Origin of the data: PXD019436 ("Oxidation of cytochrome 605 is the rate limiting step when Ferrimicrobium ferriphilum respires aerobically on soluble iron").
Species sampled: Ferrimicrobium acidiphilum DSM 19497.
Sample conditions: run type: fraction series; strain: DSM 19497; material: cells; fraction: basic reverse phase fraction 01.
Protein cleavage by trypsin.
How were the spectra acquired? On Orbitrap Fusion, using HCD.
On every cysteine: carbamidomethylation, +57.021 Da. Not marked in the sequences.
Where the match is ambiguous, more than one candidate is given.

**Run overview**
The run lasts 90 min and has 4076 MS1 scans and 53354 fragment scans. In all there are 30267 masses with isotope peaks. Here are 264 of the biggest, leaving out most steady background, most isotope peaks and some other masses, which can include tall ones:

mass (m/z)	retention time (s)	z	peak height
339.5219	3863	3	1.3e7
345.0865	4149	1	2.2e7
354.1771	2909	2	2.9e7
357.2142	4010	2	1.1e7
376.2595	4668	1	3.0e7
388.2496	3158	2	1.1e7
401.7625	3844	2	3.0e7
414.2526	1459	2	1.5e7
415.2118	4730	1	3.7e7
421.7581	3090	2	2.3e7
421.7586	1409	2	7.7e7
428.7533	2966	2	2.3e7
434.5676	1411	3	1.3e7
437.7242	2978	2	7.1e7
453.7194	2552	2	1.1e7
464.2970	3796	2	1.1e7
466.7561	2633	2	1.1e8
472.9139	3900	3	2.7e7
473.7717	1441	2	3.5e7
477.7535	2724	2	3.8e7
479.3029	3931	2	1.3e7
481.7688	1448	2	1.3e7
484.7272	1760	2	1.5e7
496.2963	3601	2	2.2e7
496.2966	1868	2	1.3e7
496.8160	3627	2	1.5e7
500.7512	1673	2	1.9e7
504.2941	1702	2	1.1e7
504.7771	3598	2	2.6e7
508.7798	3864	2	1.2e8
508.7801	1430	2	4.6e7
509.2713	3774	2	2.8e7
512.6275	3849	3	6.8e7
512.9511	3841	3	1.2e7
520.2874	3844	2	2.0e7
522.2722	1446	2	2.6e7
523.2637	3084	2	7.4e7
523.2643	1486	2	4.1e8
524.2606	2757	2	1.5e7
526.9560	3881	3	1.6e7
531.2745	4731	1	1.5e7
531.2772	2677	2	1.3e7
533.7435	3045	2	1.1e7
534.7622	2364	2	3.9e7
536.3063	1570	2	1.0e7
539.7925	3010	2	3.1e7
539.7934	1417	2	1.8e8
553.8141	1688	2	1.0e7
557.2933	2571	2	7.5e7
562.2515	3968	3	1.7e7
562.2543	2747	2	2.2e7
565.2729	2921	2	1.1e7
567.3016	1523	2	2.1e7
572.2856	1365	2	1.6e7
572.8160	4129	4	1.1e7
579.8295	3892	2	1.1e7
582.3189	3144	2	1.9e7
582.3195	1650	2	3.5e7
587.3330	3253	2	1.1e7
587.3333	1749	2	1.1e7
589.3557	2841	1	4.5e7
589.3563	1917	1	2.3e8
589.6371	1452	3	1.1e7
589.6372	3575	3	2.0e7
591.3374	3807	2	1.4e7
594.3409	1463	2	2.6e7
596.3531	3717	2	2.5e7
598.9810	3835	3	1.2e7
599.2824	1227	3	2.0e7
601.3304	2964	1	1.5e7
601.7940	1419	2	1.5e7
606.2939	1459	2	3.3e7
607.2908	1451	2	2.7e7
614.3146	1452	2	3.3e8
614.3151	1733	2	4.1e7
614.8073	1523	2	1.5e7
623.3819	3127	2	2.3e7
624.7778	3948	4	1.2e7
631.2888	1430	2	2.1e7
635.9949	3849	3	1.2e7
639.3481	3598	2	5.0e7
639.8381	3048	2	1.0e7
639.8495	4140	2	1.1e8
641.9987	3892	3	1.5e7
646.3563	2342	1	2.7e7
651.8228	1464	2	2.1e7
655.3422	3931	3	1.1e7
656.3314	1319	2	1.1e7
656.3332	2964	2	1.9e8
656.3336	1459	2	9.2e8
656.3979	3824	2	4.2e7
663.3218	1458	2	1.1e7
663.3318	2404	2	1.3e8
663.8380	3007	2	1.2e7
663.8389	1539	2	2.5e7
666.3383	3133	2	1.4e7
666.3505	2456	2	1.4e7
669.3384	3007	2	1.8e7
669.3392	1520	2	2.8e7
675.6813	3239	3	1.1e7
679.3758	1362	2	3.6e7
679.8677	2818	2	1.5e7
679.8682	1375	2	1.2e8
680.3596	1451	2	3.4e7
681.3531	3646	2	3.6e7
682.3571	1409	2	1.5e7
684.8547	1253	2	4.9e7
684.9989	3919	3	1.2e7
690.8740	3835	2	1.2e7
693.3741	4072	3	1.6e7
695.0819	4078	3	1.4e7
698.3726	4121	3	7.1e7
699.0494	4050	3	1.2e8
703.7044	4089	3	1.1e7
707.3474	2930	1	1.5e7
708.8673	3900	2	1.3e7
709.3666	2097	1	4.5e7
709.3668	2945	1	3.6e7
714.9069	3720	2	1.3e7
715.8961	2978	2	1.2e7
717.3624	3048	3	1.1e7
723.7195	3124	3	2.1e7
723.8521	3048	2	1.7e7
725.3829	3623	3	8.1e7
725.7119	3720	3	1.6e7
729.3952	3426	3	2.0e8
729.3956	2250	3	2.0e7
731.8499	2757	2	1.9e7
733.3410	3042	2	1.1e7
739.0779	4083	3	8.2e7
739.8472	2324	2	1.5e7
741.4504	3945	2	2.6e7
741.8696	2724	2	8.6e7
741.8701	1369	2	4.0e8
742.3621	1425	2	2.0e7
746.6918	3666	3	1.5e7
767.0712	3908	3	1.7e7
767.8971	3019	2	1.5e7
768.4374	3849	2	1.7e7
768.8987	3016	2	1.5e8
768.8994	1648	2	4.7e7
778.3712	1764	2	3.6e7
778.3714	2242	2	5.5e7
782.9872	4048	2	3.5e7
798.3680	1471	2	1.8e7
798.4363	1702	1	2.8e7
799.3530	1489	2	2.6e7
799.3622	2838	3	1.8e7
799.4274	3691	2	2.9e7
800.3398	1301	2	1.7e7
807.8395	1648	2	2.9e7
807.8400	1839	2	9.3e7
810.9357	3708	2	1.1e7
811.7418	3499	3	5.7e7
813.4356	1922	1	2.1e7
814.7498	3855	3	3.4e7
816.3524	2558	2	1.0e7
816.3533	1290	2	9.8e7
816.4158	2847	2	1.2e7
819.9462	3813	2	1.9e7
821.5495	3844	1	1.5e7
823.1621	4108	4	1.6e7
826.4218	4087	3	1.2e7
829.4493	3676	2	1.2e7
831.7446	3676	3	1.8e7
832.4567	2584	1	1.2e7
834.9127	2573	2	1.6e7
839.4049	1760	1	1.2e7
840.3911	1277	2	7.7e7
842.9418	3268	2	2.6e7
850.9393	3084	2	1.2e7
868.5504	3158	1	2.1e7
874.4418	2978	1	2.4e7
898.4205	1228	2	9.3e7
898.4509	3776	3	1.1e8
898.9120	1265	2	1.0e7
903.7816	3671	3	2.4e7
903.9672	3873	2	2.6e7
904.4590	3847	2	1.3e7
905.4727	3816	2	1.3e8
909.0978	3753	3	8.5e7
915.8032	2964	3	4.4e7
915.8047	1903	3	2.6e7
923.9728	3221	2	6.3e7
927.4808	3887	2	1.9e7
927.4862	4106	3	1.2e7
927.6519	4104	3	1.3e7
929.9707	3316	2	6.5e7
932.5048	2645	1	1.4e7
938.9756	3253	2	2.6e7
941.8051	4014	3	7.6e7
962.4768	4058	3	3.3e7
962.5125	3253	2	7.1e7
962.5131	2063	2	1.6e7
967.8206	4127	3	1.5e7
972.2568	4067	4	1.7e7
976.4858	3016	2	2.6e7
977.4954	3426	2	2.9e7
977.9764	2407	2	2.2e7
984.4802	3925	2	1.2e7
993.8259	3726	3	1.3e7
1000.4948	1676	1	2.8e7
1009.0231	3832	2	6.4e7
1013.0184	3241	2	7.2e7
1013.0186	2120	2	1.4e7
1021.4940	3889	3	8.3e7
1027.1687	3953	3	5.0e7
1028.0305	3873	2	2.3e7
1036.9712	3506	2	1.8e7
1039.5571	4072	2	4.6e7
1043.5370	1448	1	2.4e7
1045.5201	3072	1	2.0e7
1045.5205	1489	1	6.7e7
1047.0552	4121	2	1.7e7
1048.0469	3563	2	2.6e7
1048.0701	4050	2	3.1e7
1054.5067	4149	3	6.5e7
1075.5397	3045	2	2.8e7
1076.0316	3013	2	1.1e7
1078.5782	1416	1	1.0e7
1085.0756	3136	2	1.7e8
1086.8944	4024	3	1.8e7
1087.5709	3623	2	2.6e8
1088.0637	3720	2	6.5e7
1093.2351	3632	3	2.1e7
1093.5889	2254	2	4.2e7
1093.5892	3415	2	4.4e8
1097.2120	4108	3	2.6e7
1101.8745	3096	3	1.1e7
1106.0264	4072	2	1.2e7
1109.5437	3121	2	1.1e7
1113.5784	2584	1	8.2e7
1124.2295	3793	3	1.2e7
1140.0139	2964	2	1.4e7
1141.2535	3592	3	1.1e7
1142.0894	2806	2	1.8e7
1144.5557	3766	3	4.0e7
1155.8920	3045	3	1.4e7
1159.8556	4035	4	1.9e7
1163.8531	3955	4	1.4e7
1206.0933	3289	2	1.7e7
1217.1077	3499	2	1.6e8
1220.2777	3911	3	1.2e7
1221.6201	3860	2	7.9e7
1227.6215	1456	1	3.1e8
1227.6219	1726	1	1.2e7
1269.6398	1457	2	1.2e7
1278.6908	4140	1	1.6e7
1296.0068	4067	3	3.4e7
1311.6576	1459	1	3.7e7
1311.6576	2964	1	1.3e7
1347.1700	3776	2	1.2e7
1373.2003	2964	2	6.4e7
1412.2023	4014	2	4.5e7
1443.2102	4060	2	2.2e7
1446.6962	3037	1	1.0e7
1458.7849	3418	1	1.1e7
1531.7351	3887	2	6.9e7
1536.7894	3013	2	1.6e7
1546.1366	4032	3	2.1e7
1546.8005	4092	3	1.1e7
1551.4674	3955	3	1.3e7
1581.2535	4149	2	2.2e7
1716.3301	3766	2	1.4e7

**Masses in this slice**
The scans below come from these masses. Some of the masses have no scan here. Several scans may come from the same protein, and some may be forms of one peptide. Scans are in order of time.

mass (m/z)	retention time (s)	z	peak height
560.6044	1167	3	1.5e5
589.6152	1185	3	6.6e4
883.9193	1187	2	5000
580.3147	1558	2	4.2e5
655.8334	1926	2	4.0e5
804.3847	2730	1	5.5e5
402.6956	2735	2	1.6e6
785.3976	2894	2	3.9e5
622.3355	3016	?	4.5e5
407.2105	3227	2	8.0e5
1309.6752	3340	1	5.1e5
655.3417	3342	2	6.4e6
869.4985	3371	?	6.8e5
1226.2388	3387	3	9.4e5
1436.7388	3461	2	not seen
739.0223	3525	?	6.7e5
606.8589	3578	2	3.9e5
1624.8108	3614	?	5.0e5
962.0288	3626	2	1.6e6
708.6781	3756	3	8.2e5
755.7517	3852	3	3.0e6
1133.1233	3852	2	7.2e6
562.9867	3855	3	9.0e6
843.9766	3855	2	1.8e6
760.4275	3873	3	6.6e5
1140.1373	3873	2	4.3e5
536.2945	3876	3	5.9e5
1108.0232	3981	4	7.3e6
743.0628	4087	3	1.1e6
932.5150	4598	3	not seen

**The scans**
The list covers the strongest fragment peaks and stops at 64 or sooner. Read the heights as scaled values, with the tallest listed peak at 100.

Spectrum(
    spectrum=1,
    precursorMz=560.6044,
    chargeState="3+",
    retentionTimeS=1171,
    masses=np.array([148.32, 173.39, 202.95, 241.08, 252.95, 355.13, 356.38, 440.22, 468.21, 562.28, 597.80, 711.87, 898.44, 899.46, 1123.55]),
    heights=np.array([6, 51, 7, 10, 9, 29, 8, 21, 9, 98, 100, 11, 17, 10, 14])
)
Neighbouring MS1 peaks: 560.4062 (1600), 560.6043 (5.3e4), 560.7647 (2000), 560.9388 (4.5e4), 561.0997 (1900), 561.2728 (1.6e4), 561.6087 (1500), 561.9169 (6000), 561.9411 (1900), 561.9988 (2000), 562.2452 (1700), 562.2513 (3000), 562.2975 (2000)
Top candidate: EENIAPQAAHEEVSR
Reliability: 60%
Could also be: anything else [40%]
Interpreted peaks: 898.44 is y(8), 1123.55 is y(10), 562.28 is y(10)²⁺, 597.80 is y(11)²⁺, 241.08 is b(2)-H2O, 355.13 is b(3)-H2O, 468.21 is b(4)-H2O

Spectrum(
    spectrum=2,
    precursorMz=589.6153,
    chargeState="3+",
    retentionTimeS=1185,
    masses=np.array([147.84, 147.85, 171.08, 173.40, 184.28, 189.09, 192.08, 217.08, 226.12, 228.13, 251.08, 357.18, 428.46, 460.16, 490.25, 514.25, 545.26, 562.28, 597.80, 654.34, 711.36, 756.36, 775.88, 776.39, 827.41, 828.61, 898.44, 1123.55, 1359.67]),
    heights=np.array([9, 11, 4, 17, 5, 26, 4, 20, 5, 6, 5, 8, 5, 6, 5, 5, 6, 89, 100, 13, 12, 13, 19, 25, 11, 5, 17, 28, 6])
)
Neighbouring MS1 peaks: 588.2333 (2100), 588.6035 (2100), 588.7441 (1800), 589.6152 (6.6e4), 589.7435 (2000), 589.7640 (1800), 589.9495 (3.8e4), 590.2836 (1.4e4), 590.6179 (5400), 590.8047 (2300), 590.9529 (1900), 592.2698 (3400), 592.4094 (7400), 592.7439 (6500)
Top candidate: SEENIAPQAAHEEVSR
Reliability: 99%
Could also be: none
Interpreted peaks: 490.25 is y(4), 756.36 is y(6), 827.41 is y(7), 898.44 is y(8), 1123.55 is y(10), 562.28 is y(10)²⁺, 597.80 is y(11)²⁺, 654.34 is y(12)²⁺, 711.36 is y(13)²⁺, 775.88 is y(14)²⁺, 217.08 is b(2), 460.16 is b(4), 189.09 is a(2), 226.12 is internal PQ, 228.13 is internal NI, 357.18 is internal ENI, 776.39 is y(14)²⁺ iso1

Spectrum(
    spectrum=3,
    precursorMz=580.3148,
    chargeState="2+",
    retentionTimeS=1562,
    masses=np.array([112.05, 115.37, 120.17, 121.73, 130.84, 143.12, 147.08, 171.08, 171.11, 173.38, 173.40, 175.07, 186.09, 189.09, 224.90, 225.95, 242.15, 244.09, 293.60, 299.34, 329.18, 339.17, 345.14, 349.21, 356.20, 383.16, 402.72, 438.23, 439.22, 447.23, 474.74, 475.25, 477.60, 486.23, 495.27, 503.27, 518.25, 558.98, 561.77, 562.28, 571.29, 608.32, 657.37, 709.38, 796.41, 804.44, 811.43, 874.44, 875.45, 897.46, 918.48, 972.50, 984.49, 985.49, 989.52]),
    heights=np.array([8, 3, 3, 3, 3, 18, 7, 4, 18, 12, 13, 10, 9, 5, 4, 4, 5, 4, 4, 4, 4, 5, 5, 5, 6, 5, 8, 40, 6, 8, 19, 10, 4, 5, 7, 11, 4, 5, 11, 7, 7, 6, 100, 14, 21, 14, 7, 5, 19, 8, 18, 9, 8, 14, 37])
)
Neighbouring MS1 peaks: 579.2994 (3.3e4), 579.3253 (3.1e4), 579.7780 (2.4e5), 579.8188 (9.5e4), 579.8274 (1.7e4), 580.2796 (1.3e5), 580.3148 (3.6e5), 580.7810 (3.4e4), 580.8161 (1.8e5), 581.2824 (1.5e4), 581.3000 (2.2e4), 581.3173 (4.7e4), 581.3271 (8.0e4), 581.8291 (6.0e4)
Top candidate: AVANFPISGQR
Reliability: 99%
Could also be: none
Interpreted peaks: 447.23 is y(4), 657.37 is y(6), 329.18 is y(6)²⁺, 804.44 is y(7), 402.72 is y(7)²⁺, 918.48 is y(8), 989.52 is y(9), 171.11 is b(2), 242.15 is b(3), 356.20 is b(4), 503.27 is b(5), 972.50 is y(9)-NH3, 339.17 is b(4)-NH3, 486.23 is b(5)-NH3, 143.12 is a(2), 186.09 is internal AN
Probable second peptide in the scan: SSSTSTSTATTK, charge 2, m/z 579.78; its peaks: 175.07 is b(2), 709.38 is y(7), 796.41 is y(8), 897.46 is y(9), 984.49 is y(10)

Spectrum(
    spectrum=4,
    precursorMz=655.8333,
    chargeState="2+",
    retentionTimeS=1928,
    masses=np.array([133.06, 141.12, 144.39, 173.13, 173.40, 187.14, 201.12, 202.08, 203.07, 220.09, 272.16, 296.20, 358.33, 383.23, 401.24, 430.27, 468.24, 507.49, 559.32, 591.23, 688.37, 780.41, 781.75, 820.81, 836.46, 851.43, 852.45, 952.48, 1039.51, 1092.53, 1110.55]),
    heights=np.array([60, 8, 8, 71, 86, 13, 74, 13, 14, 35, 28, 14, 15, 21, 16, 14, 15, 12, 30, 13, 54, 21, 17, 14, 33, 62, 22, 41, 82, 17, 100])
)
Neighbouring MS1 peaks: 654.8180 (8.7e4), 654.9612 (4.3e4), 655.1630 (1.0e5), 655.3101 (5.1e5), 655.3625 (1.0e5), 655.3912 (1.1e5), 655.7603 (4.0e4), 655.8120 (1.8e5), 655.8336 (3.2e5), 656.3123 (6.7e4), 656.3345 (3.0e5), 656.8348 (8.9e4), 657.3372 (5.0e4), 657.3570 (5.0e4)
Top candidate: SLASTYQ(+0.98)ELAAR
Reliability: 99%
Could also be: none
Interpreted peaks: 559.32 is y(5), 688.37 is y(6), 851.43 is y(7), 952.48 is y(8), 1039.51 is y(9), 1110.55 is y(10), 201.12 is b(2), 272.16 is b(3), 1092.53 is y(10)-H2O, 173.13 is a(2)

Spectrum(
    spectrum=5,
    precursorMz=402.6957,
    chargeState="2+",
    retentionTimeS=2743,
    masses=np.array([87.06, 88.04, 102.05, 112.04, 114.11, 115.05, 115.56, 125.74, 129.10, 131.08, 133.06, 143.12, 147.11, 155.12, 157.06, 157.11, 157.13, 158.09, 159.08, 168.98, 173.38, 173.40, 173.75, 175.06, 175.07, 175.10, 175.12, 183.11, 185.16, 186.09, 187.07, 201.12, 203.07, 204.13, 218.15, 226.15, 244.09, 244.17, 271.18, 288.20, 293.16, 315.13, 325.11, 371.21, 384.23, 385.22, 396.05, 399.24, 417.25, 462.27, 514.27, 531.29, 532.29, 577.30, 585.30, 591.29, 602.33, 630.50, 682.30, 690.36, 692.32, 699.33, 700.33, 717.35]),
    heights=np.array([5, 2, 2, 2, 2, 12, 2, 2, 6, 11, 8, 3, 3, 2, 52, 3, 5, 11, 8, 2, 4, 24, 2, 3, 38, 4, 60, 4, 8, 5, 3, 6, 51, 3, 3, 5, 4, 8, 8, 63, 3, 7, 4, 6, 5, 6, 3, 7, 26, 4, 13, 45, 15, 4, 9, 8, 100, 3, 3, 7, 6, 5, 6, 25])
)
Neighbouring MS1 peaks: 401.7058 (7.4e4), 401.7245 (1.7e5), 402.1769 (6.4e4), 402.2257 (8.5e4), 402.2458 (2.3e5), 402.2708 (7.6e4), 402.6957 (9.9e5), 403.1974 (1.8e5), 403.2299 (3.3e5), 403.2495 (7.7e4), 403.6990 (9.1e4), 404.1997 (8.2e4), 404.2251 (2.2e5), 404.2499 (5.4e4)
Top candidate: SDANELR
Reliability: 99%
Could also be: none
Interpreted peaks: 175.12 is y(1), 288.20 is y(2), 417.25 is y(3), 531.29 is y(4), 602.33 is y(5), 717.35 is y(6), 203.07 is b(2), 157.11 is y(1)-H2O, 158.09 is y(1)-NH3, 271.18 is y(2)-NH3, 399.24 is y(3)-H2O, 514.27 is y(4)-NH3, 585.30 is y(5)-NH3, 699.33 is y(6)-H2O, 700.33 is y(6)-NH3, 175.07 is a(2), 159.08 is internal DA-CO, 186.09 is internal AN, 187.07 is internal DA, 244.09 is internal NE, 315.13 is internal ANE, 87.06 is imm. N, 88.04 is imm. D, 102.05 is imm. E

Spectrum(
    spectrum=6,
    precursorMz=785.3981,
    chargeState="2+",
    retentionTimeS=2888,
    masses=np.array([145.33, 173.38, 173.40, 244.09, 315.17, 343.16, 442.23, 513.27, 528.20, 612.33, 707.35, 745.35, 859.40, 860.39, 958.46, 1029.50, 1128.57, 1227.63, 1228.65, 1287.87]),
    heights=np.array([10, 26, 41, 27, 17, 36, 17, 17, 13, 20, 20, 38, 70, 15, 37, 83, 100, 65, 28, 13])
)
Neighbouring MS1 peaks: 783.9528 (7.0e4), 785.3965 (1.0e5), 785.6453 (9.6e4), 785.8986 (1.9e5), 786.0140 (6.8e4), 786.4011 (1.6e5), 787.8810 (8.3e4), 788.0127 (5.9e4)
Top candidate: DAGVVVAVNPTEAGDR
Reliability: 90%
Could also be: none
Interpreted peaks: 745.35 is y(7), 859.40 is y(8), 958.46 is y(9), 1029.50 is y(10), 1128.57 is y(11), 1227.63 is y(12), 244.09 is b(3), 343.16 is b(4), 442.23 is b(5), 612.33 is b(7), 315.17 is a(4)

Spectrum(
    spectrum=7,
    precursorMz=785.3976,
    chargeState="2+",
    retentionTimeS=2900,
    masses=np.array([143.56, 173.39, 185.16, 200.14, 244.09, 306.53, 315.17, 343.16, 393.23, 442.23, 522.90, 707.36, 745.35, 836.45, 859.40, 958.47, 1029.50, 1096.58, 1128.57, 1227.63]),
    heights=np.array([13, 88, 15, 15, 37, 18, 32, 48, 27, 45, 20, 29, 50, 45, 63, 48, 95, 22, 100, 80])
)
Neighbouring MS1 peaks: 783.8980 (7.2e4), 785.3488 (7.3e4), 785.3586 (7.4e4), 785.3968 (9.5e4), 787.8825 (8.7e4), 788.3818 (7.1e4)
Same precursor as scan 6 and at about the same time. Shared peaks include that scan's b(4), b(5), y(7), y(8), y(9), y(10), y(11) and y(12).
Top candidate: DAGVVVAVNPTEAGDR
Reliability: 90%
Could also be: none
Interpreted peaks: 745.35 is y(7), 859.40 is y(8), 958.47 is y(9), 1029.50 is y(10), 1128.57 is y(11), 1227.63 is y(12), 244.09 is b(3), 343.16 is b(4), 442.23 is b(5), 315.17 is a(4)

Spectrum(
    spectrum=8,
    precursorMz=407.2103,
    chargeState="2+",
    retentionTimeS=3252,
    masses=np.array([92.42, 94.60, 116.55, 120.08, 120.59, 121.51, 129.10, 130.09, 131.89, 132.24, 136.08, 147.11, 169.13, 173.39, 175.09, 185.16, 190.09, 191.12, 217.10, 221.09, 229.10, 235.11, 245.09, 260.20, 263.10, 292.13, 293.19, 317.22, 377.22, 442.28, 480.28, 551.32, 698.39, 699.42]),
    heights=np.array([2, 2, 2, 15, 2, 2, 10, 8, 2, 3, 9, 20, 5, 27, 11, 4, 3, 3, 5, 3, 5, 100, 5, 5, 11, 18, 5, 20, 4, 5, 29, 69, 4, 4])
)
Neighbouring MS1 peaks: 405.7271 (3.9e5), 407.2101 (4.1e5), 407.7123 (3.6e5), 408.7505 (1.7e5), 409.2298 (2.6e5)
Top candidate: DFAYGLK
Reliability: 99%
Could also be: none
Interpreted peaks: 147.11 is y(1), 260.20 is y(2), 317.22 is y(3), 480.28 is y(4), 551.32 is y(5), 698.39 is y(6), 263.10 is b(2), 129.10 is y(1)-H2O, 130.09 is y(1)-NH3, 245.09 is b(2)-H2O, 235.11 is a(2), 221.09 is internal YG, 292.13 is internal AYG, 120.08 is imm. F, 136.08 is imm. Y

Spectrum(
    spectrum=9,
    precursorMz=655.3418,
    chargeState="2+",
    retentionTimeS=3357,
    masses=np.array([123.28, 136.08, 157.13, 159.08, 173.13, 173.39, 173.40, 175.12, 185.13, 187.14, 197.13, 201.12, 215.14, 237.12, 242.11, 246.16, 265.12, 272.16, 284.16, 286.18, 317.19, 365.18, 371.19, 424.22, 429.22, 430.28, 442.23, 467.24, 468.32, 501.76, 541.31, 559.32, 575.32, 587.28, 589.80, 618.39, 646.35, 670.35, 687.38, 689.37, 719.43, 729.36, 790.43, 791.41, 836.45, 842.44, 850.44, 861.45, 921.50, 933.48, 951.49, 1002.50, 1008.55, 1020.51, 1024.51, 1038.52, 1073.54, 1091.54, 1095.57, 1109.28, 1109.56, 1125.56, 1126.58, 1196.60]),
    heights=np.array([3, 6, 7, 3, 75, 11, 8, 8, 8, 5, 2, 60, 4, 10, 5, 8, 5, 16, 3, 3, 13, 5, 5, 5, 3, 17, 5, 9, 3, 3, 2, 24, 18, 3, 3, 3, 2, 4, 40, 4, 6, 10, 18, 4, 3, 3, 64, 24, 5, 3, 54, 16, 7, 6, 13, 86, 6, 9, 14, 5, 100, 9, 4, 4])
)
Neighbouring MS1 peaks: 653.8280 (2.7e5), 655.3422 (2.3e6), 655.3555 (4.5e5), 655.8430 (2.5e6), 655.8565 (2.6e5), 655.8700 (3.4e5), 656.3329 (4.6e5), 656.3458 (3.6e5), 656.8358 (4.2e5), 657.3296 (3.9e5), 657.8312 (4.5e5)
Relative to scan 4, the neutral mass is about 0.98 Da lighter. The peaks in common include that scan's b(2), b(3) and y(5). Moved by the same mass: that scan's y(6) to 687.38, y(7) to 850.44, y(8) to 951.49, y(9) to 1038.52, y(10) to 1109.56.
Top candidate: SLASTYQELAAR
Reliability: 99%
Could also be: none
Interpreted peaks: 175.12 is y(1), 246.16 is y(2), 317.19 is y(3), 430.28 is y(4), 559.32 is y(5), 687.38 is y(6), 850.44 is y(7), 951.49 is y(8), 1038.52 is y(9), 1109.56 is y(10), 201.12 is b(2), 272.16 is b(3), 541.31 is y(5)-H2O, 670.35 is y(6)-NH3, 933.48 is y(8)-H2O, 467.24 is y(8)-H2O²⁺, 1020.51 is y(9)-H2O, 1091.54 is y(10)-H2O, 442.23 is b(5)-H2O, 173.13 is a(2), 157.13 is internal LA-CO, 159.08 is internal AS, 185.13 is internal LA, 237.12 is internal TY-CO, 265.12 is internal TY, 371.19 is internal QEL, 136.08 is imm. Y

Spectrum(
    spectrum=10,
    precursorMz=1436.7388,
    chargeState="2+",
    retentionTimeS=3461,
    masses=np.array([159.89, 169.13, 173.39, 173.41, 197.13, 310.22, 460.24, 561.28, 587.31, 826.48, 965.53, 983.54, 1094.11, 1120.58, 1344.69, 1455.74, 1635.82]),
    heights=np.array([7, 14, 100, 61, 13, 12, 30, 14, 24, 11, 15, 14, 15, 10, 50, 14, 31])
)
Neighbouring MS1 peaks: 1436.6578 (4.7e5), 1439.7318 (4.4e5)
Top candidate: no reliable match

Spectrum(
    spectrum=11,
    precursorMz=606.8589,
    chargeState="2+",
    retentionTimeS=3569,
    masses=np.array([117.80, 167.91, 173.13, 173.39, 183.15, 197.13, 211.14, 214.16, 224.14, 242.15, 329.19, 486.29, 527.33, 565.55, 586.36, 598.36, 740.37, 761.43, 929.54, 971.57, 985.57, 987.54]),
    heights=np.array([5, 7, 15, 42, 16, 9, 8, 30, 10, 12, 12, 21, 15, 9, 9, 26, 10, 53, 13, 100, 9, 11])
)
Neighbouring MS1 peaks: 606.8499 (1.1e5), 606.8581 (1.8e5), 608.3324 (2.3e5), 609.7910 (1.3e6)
Top candidate: QLPIYAVVPGR
Reliability: 99%
Could also be: none
Interpreted peaks: 329.19 is y(3), 527.33 is y(5), 598.36 is y(6), 761.43 is y(7), 971.57 is y(9), 486.29 is y(9)²⁺, 242.15 is b(2), 224.14 is b(2)-H2O, 214.16 is a(2), 183.15 is internal LP-CO, 197.13 is internal VP, 211.14 is internal LP

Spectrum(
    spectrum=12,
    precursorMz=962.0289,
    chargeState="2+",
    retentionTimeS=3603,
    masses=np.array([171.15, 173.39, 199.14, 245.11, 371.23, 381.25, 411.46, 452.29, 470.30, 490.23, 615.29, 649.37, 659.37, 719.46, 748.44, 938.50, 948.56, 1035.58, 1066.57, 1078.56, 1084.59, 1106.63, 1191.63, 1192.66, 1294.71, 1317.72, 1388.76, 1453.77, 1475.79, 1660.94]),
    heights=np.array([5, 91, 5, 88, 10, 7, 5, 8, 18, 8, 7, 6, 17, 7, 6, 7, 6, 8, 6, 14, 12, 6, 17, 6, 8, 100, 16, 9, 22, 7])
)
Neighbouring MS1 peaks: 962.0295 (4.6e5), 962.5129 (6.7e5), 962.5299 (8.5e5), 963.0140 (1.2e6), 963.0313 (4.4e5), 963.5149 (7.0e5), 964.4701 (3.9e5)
Top candidate: VVTVAPGIMDTPLLGTLPE
Reliability: 90%
Could also be: none
Interpreted peaks: 245.11 is y(2), 1453.77 is y(14), 199.14 is b(2), 470.30 is b(5), 1294.71 is b(13), 381.25 is b(4)-H2O, 452.29 is b(5)-H2O, 1066.57 is b(11)-H2O, 1660.94 is b(17)-H2O, 171.15 is a(2), 615.29 is internal PGIMDT

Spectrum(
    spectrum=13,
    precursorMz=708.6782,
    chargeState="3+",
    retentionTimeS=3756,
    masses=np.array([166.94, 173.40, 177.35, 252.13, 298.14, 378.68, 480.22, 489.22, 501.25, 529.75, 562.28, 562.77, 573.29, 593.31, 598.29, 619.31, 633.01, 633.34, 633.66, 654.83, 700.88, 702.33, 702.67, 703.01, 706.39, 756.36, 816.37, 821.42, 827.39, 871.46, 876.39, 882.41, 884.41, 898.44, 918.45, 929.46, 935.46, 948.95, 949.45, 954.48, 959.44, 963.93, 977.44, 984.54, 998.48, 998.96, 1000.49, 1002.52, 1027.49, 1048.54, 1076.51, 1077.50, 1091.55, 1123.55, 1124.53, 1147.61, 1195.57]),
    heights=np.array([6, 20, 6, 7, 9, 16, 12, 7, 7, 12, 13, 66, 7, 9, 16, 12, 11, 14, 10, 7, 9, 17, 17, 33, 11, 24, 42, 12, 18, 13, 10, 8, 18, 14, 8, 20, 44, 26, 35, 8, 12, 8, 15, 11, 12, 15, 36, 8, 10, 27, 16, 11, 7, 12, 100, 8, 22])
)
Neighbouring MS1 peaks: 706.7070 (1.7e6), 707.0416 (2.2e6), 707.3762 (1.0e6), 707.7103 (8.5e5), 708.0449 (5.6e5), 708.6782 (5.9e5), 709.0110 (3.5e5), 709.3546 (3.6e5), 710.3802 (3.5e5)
Against scan 2, this peptide measures about 357.19 Da heavier. The peaks in common include that scan's y(6), y(7) and y(8).
Top candidate: KVESEENIAPQ(+0.98)AAHEEVSR
Reliability: 99%
Could also be: none
Interpreted peaks: 619.31 is y(5), 756.36 is y(6), 378.68 is y(6)²⁺, 827.39 is y(7), 898.44 is y(8), 1027.49 is y(9), 1124.53 is y(10), 562.77 is y(10)²⁺, 1195.57 is y(11), 598.29 is y(11)²⁺, 654.83 is y(12)²⁺, 884.41 is y(16)²⁺, 948.95 is y(17)²⁺, 998.48 is y(18)²⁺, 573.29 is b(5), 702.33 is b(6), 816.37 is b(7), 929.46 is b(8), 1000.49 is b(9), 882.41 is b(16)²⁺, 702.67 is prec-H2O³⁺, 703.01 is prec-NH3³⁺, 298.14 is internal APQ(+0.98), 949.45 is y(17)²⁺ iso1

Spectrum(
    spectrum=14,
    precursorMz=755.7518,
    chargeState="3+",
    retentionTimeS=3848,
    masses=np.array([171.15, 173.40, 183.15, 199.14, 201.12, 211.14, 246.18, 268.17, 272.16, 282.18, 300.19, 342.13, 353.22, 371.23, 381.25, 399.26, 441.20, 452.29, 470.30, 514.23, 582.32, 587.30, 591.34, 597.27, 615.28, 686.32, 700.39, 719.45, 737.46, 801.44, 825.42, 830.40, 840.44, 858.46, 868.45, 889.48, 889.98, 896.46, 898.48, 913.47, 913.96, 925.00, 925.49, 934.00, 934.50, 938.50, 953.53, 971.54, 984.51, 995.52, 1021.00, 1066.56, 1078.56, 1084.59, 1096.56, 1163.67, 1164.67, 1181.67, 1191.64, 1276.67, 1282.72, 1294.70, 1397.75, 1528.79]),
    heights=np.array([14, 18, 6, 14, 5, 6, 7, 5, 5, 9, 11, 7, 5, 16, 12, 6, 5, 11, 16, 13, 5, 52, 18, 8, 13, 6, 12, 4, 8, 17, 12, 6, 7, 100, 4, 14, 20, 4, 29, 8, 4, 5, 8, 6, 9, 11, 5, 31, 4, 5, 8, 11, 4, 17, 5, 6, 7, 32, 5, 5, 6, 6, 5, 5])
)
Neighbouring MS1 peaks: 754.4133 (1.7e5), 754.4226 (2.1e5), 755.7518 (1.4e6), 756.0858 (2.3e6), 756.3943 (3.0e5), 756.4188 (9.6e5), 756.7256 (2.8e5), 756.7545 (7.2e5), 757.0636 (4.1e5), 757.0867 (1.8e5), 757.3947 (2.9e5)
Against scan 12, the neutral mass is about 342.19 Da heavier. Shared peaks include scan 12's b(2), b(5) and b(13). Shifted by that mass: that scan's y(2) to 587.30 (y(5) here).
Top candidate: VVTVAPGIMDTPLLGTLPEDVK
Reliability: 99%
Could also be: none
Interpreted peaks: 246.18 is y(2), 587.30 is y(5), 700.39 is y(6), 801.44 is y(7), 858.46 is y(8), 971.54 is y(9), 1181.67 is y(11), 591.34 is y(11)²⁺, 1282.72 is y(12), 1397.75 is y(13), 1528.79 is y(14), 898.48 is y(17)²⁺, 934.00 is y(18)²⁺, 199.14 is b(2), 300.19 is b(3), 399.26 is b(4), 470.30 is b(5), 737.46 is b(8), 1294.70 is b(13), 840.44 is y(8)-H2O, 953.53 is y(9)-H2O, 1163.67 is y(11)-H2O, 889.48 is y(17)-H2O²⁺, 925.00 is y(18)-H2O²⁺, 925.49 is y(18)-NH3²⁺, 282.18 is b(3)-H2O, 381.25 is b(4)-H2O, 452.29 is b(5)-H2O, 719.45 is b(8)-H2O, 1066.56 is b(11)-H2O, 171.15 is a(2), 183.15 is internal PL-CO, 201.12 is internal VT, 211.14 is internal PL, 268.17 is internal VAP, 272.16 is internal TVA, 342.13 is internal PED, 371.23 is internal VTVA, 441.20 is internal PEDV, 514.23 is internal PGIMD, 615.28 is internal PGIMDT, 889.98 is y(17)-H2O²⁺ iso1, 934.50 is y(18)²⁺ iso1, 1164.67 is y(11)-H2O iso1

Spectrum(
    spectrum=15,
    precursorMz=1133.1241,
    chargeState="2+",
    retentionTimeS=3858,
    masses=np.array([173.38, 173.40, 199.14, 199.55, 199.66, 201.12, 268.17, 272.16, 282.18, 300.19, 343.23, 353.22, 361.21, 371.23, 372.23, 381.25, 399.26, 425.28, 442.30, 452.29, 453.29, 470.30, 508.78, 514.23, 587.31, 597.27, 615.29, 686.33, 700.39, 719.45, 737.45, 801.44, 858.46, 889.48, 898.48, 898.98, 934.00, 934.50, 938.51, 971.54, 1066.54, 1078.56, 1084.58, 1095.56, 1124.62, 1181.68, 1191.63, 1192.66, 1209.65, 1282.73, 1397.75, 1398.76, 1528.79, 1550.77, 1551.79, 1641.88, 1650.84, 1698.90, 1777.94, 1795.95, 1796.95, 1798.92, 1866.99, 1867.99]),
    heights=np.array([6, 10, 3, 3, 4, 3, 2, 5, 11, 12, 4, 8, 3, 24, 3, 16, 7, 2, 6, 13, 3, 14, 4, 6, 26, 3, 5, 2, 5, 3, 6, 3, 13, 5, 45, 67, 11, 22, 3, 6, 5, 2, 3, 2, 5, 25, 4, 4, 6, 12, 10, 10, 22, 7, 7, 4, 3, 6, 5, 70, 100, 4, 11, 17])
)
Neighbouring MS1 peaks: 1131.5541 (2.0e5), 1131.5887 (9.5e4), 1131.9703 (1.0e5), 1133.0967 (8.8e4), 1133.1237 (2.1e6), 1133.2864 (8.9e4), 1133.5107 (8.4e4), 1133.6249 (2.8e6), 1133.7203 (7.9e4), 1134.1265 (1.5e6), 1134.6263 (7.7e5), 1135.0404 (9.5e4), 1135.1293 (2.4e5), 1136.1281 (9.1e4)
The same neutral mass as scan 14, in a different charge state and at about the same time. Recurring here: scan 14's y(8), y(9), y(11), y(12), y(13), y(14), y(17)²⁺ and y(18)²⁺.
Top candidate: VVTVAPGIMDTPLLGTLPEDVK
Reliability: 99%
Could also be: none
Interpreted peaks: 361.21 is y(3), 587.31 is y(5), 700.39 is y(6), 801.44 is y(7), 858.46 is y(8), 971.54 is y(9), 1181.68 is y(11), 1282.73 is y(12), 1397.75 is y(13), 1528.79 is y(14), 1641.88 is y(15), 1698.90 is y(16), 1795.95 is y(17), 898.48 is y(17)²⁺, 1866.99 is y(18), 934.00 is y(18)²⁺, 199.14 is b(2), 300.19 is b(3), 399.26 is b(4), 470.30 is b(5), 737.45 is b(8), 1084.58 is b(11), 1777.94 is y(17)-H2O, 889.48 is y(17)-H2O²⁺, 282.18 is b(3)-H2O, 381.25 is b(4)-H2O, 452.29 is b(5)-H2O, 719.45 is b(8)-H2O, 442.30 is a(5), 1124.62 is prec-NH3²⁺, 201.12 is internal VT, 268.17 is internal VAP, 272.16 is internal TVA, 371.23 is internal VTVA, 425.28 is internal TPLL, 514.23 is internal PGIMD, 615.29 is internal PGIMDT, 898.98 is y(17)²⁺ iso1, 934.50 is y(18)²⁺ iso1, 1398.76 is y(13) iso1, 1796.95 is y(17) iso1, 1867.99 is y(18) iso1

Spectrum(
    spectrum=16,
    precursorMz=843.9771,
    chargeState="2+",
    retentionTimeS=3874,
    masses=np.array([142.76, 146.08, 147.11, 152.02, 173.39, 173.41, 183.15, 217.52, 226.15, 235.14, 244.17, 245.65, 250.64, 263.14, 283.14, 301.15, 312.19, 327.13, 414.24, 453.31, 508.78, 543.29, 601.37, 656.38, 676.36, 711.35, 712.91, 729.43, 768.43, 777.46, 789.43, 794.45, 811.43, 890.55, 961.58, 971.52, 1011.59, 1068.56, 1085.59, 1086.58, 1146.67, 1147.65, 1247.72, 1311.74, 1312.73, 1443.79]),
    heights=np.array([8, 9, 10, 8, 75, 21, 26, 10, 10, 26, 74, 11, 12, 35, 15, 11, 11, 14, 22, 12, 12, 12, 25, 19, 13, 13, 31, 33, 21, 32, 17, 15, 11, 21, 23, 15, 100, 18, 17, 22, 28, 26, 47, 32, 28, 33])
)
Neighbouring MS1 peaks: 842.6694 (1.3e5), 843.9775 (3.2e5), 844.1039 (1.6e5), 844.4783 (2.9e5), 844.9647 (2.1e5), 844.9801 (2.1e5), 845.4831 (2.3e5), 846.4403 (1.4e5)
Top candidate: VYIN(+0.98)GKPIAEPFLPK
Reliability: 95%
Could also be: none
Interpreted peaks: 147.11 is y(1), 244.17 is y(2), 601.37 is y(5), 1011.59 is y(9), 1311.74 is y(12), 656.38 is y(12)²⁺, 712.91 is y(13)²⁺, 794.45 is y(14)²⁺, 263.14 is b(2), 676.36 is b(6), 1086.58 is b(10), 1443.79 is b(13), 226.15 is y(2)-H2O, 1068.56 is b(10)-H2O, 235.14 is a(2), 414.24 is internal IN(+0.98)GK

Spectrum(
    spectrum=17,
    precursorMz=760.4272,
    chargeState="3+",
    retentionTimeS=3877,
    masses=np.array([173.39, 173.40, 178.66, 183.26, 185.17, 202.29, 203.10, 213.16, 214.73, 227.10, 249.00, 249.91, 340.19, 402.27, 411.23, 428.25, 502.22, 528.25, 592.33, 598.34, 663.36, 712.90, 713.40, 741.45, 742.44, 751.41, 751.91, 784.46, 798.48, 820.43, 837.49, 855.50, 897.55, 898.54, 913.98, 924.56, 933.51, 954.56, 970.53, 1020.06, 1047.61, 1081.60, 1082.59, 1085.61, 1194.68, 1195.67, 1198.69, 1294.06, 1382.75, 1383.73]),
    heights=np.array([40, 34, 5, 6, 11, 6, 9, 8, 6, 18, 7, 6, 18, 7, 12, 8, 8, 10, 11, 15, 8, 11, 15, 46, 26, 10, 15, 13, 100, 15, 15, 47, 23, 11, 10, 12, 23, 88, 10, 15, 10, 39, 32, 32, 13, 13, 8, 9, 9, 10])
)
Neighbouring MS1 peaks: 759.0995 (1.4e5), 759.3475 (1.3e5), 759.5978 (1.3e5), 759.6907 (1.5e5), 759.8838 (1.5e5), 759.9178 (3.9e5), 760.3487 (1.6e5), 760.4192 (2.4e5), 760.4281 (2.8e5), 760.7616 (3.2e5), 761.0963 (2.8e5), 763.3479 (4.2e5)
Top candidate: IVGSAVSGLAPEIMGVGPIEAIAK
Reliability: 90%
Could also be: none
Interpreted peaks: 402.27 is y(4), 741.45 is y(7), 798.48 is y(8), 897.55 is y(9), 954.56 is y(10), 1085.61 is y(11), 1198.69 is y(12), 712.90 is y(14)²⁺, 213.16 is b(2), 428.25 is b(5), 784.46 is b(9), 855.50 is b(10), 1081.60 is b(12), 1194.68 is b(13), 1382.75 is b(15), 837.49 is b(10)-H2O, 185.17 is a(2), 227.10 is internal PE, 340.19 is internal PEI, 411.23 is internal LAPE, 528.25 is internal PEIMG, 713.40 is y(14)²⁺ iso1

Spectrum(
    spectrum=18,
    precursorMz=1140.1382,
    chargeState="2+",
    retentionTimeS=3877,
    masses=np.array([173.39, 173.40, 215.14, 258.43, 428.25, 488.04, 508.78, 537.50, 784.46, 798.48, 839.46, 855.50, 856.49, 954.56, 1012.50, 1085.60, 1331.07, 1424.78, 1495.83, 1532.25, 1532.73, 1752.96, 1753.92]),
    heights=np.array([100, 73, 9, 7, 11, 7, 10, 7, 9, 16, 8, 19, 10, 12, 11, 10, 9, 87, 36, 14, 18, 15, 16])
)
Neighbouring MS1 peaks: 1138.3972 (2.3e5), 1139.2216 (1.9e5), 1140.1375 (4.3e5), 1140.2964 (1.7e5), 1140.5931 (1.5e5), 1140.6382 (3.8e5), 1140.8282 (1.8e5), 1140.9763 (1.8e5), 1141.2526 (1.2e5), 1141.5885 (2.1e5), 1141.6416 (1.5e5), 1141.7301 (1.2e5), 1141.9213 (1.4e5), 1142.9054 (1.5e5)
The same neutral mass as scan 17, in a different charge state and at about the same time. Recurring here: scan 17's b(5), b(9), b(10), y(8), y(10) and y(11).
Top candidate: IVGSAVSGLAPEIMGVGPIEAIAK
Reliability: 90%
Could also be: none
Interpreted peaks: 798.48 is y(8), 954.56 is y(10), 1085.60 is y(11), 1424.78 is y(14), 1495.83 is y(15), 1752.96 is y(18), 428.25 is b(5), 784.46 is b(9), 855.50 is b(10)

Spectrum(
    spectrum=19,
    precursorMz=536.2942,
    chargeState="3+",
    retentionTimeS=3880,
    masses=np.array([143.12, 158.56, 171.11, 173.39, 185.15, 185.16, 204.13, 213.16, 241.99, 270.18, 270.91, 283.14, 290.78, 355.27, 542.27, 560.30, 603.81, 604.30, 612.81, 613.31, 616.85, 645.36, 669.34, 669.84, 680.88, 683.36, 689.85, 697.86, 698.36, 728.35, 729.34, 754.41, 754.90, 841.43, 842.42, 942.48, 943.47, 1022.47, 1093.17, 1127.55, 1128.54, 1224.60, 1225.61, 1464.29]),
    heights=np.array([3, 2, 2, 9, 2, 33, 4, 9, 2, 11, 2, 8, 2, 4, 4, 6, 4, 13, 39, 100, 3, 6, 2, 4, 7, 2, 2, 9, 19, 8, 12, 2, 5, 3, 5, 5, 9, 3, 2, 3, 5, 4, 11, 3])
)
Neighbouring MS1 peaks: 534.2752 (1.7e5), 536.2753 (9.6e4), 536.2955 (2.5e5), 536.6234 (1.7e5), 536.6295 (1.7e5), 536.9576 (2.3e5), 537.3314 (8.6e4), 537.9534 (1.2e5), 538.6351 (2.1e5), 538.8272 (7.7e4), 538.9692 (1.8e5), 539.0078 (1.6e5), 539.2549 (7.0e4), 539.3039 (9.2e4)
Top candidate: VIGLPGQTIWSHNGK
Reliability: 99%
Could also be: none
Interpreted peaks: 204.13 is y(2), 542.27 is y(5), 728.35 is y(6), 841.43 is y(7), 942.48 is y(8), 1127.55 is y(10), 1224.60 is y(11), 612.81 is y(11)²⁺, 669.34 is y(12)²⁺, 697.86 is y(13)²⁺, 754.41 is y(14)²⁺, 213.16 is b(2), 270.18 is b(3), 645.36 is b(12)²⁺, 603.81 is y(11)-H2O²⁺, 604.30 is y(11)-NH3²⁺, 185.16 is a(2), 143.12 is internal IG-CO, 171.11 is internal IG, 283.14 is internal PGQ, 683.36 is internal PGQTIW, 669.84 is y(12)²⁺ iso1

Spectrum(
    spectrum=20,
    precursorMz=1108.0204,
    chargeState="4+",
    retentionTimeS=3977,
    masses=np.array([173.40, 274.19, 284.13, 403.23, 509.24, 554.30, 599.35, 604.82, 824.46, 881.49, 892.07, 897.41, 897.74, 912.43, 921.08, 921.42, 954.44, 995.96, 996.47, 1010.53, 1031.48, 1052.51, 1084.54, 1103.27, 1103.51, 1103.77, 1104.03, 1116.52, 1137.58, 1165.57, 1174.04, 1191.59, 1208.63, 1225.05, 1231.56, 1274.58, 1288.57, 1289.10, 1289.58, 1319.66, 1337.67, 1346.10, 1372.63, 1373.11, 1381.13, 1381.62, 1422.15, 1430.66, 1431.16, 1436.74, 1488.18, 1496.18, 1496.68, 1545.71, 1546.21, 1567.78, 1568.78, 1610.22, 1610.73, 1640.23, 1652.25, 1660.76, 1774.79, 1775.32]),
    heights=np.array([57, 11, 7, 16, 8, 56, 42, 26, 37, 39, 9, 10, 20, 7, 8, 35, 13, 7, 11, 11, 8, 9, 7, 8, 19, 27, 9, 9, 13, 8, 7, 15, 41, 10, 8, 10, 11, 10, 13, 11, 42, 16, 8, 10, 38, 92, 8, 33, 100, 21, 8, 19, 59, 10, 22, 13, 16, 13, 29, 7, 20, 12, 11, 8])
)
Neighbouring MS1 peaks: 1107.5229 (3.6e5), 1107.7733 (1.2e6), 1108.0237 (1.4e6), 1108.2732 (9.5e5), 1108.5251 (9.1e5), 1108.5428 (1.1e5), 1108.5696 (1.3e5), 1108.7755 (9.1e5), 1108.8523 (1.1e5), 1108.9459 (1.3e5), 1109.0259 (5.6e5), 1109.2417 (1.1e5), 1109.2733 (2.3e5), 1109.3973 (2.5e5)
Top candidate: no reliable match
Part of the spectrum fits: VDVGWSEAPEAHHWELFLQDNDGGAVMVETPEGPQPVEVR, charge 4, m/z 1107.52; its peaks: 274.19 is y(2), 403.23 is y(3), 599.35 is y(5), 824.46 is y(7), 881.49 is y(8), 1010.53 is y(9), 1208.63 is y(11), 1337.67 is y(12), 1436.74 is y(13), 1567.78 is y(14)

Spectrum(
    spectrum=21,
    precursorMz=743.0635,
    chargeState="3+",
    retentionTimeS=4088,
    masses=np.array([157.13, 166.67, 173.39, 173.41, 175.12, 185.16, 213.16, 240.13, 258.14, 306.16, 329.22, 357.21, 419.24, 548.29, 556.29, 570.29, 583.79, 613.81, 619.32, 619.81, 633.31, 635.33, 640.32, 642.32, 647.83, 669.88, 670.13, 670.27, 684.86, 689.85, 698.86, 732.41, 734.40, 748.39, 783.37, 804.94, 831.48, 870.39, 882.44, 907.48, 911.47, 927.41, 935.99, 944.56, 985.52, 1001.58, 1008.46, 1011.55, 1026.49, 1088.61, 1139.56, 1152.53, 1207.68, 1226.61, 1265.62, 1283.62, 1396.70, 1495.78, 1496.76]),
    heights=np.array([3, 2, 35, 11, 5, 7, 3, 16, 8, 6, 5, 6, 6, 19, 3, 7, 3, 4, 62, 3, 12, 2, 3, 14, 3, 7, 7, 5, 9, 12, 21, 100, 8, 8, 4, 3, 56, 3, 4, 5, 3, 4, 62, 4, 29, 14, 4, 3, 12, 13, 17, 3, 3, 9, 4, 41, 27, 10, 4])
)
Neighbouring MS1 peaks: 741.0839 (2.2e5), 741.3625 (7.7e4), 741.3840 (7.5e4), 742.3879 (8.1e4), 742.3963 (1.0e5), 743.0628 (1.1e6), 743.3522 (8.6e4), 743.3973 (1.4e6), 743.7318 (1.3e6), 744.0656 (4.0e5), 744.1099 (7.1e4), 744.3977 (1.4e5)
Top candidate: GSLVGERPDDLSGLVIAELMR
Reliability: 99%
Could also be: none
Interpreted peaks: 175.12 is y(1), 306.16 is y(2), 419.24 is y(3), 548.29 is y(4), 619.32 is y(5), 732.41 is y(6), 831.48 is y(7), 944.56 is y(8), 1001.58 is y(9), 1088.61 is y(10), 907.48 is y(16)²⁺, 935.99 is y(17)²⁺, 985.52 is y(18)²⁺, 258.14 is b(3), 357.21 is b(4), 911.47 is b(9), 1026.49 is b(10), 1139.56 is b(11), 570.29 is b(11)²⁺, 1226.61 is b(12), 613.81 is b(12)²⁺, 1283.62 is b(13), 642.32 is b(13)²⁺, 1396.70 is b(14), 698.86 is b(14)²⁺, 1495.78 is b(15), 748.39 is b(15)²⁺, 804.94 is b(16)²⁺, 240.13 is b(3)-H2O, 1265.62 is b(13)-H2O, 633.31 is b(13)-H2O²⁺, 689.85 is b(14)-H2O²⁺, 329.22 is a(4), 185.16 is internal LV-CO, 213.16 is internal LV

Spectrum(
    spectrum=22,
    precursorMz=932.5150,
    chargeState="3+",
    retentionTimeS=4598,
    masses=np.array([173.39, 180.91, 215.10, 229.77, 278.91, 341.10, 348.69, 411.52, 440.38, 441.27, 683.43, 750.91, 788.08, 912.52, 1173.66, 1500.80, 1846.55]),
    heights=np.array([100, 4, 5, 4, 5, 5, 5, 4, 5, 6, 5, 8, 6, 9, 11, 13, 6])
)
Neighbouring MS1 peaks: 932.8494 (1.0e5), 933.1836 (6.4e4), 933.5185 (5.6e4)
Top candidate: DVLLVQMAGLIAAPMVNFASALNALPR
Reliability: 60%
Could also be: anything else [40%]
Interpreted peaks: 683.43 is y(6), 912.52 is y(9), 1173.66 is y(11), 1500.80 is y(14), 750.91 is y(14)²⁺, 215.10 is b(2), 441.27 is b(4)

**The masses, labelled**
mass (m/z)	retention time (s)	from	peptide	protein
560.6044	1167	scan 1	EENIAPQAAHEEVSR (uncertain)	khpB, if the peptide is right
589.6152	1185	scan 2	SEENIAPQAAHEEVSR	khpB
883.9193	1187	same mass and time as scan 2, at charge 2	SEENIAPQAAHEEVSR	khpB
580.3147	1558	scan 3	AVANFPISGQR	fumC
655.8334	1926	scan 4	SLASTYQ(+0.98)ELAAR	Uncharacterized protein (A0A0D8FXF9)
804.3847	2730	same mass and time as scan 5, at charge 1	SDANELR	Uncharacterized protein (A0A0D8FXF9)
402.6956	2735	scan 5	SDANELR	Uncharacterized protein (A0A0D8FXF9)
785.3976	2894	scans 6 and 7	DAGVVVAVNPTEAGDR	sucD
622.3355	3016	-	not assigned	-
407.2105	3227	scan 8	DFAYGLK	rplJ
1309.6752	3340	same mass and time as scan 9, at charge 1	SLASTYQELAAR	Uncharacterized protein (A0A0D8FXF9)
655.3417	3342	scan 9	SLASTYQELAAR	Uncharacterized protein (A0A0D8FXF9)
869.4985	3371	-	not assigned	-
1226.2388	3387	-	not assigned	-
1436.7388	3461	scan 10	not assigned	-
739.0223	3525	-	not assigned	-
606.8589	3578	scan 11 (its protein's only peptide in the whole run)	QLPIYAVVPGR	pheS (rests on one peptide)
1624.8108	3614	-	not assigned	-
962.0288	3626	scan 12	VVTVAPGIMDTPLLGTLPE	fabG1
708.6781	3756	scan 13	KVESEENIAPQ(+0.98)AAHEEVSR	khpB
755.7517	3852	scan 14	VVTVAPGIMDTPLLGTLPEDVK	fabG1
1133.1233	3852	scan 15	VVTVAPGIMDTPLLGTLPEDVK	fabG1
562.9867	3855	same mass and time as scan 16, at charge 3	VYIN(+0.98)GKPIAEPFLPK	sipT
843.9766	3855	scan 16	VYIN(+0.98)GKPIAEPFLPK	sipT
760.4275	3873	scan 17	IVGSAVSGLAPEIMGVGPIEAIAK	pcaF2
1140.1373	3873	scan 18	IVGSAVSGLAPEIMGVGPIEAIAK	pcaF2
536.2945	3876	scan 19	VIGLPGQTIWSHNGK	sipT
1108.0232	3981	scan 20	not assigned	-
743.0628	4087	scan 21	GSLVGERPDDLSGLVIAELMR	pcaF2
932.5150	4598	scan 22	DVLLVQMAGLIAAPMVNFASALNALPR (uncertain)	rplJ, if the peptide is right

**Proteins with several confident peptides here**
- Scans 2 and 13: 2 peptides of RNA-binding protein KhpB (khpB, A0A0D8FT43). These scans cover residues 109-127 of its 295 residues. Scan 1 may belong here too.
- Scans 4, 5 and 9: 2 peptides of Uncharacterized protein (FEAC_03250, A0A0D8FXF9). These scans cover residues 2-20 of its 68 residues.
- Scans 12, 14 and 15: 2 peptides of 3-oxoacyl-[acyl-carrier-protein] reductase FabG (fabG1, A0A0D8FXX1). These scans cover residues 185-206 of its 254 residues.
- Scans 16 and 19: 2 peptides of Signal peptidase I (sipT, A0A0D8FXK4). These scans cover residues 103-132 of its 195 residues.
- Scans 17, 18 and 21: 2 peptides of Beta-ketoadipyl-CoA thiolase (pcaF2, A0A0D8FSY7). These scans cover residues 20-40 and 269-292 of its 387 residues.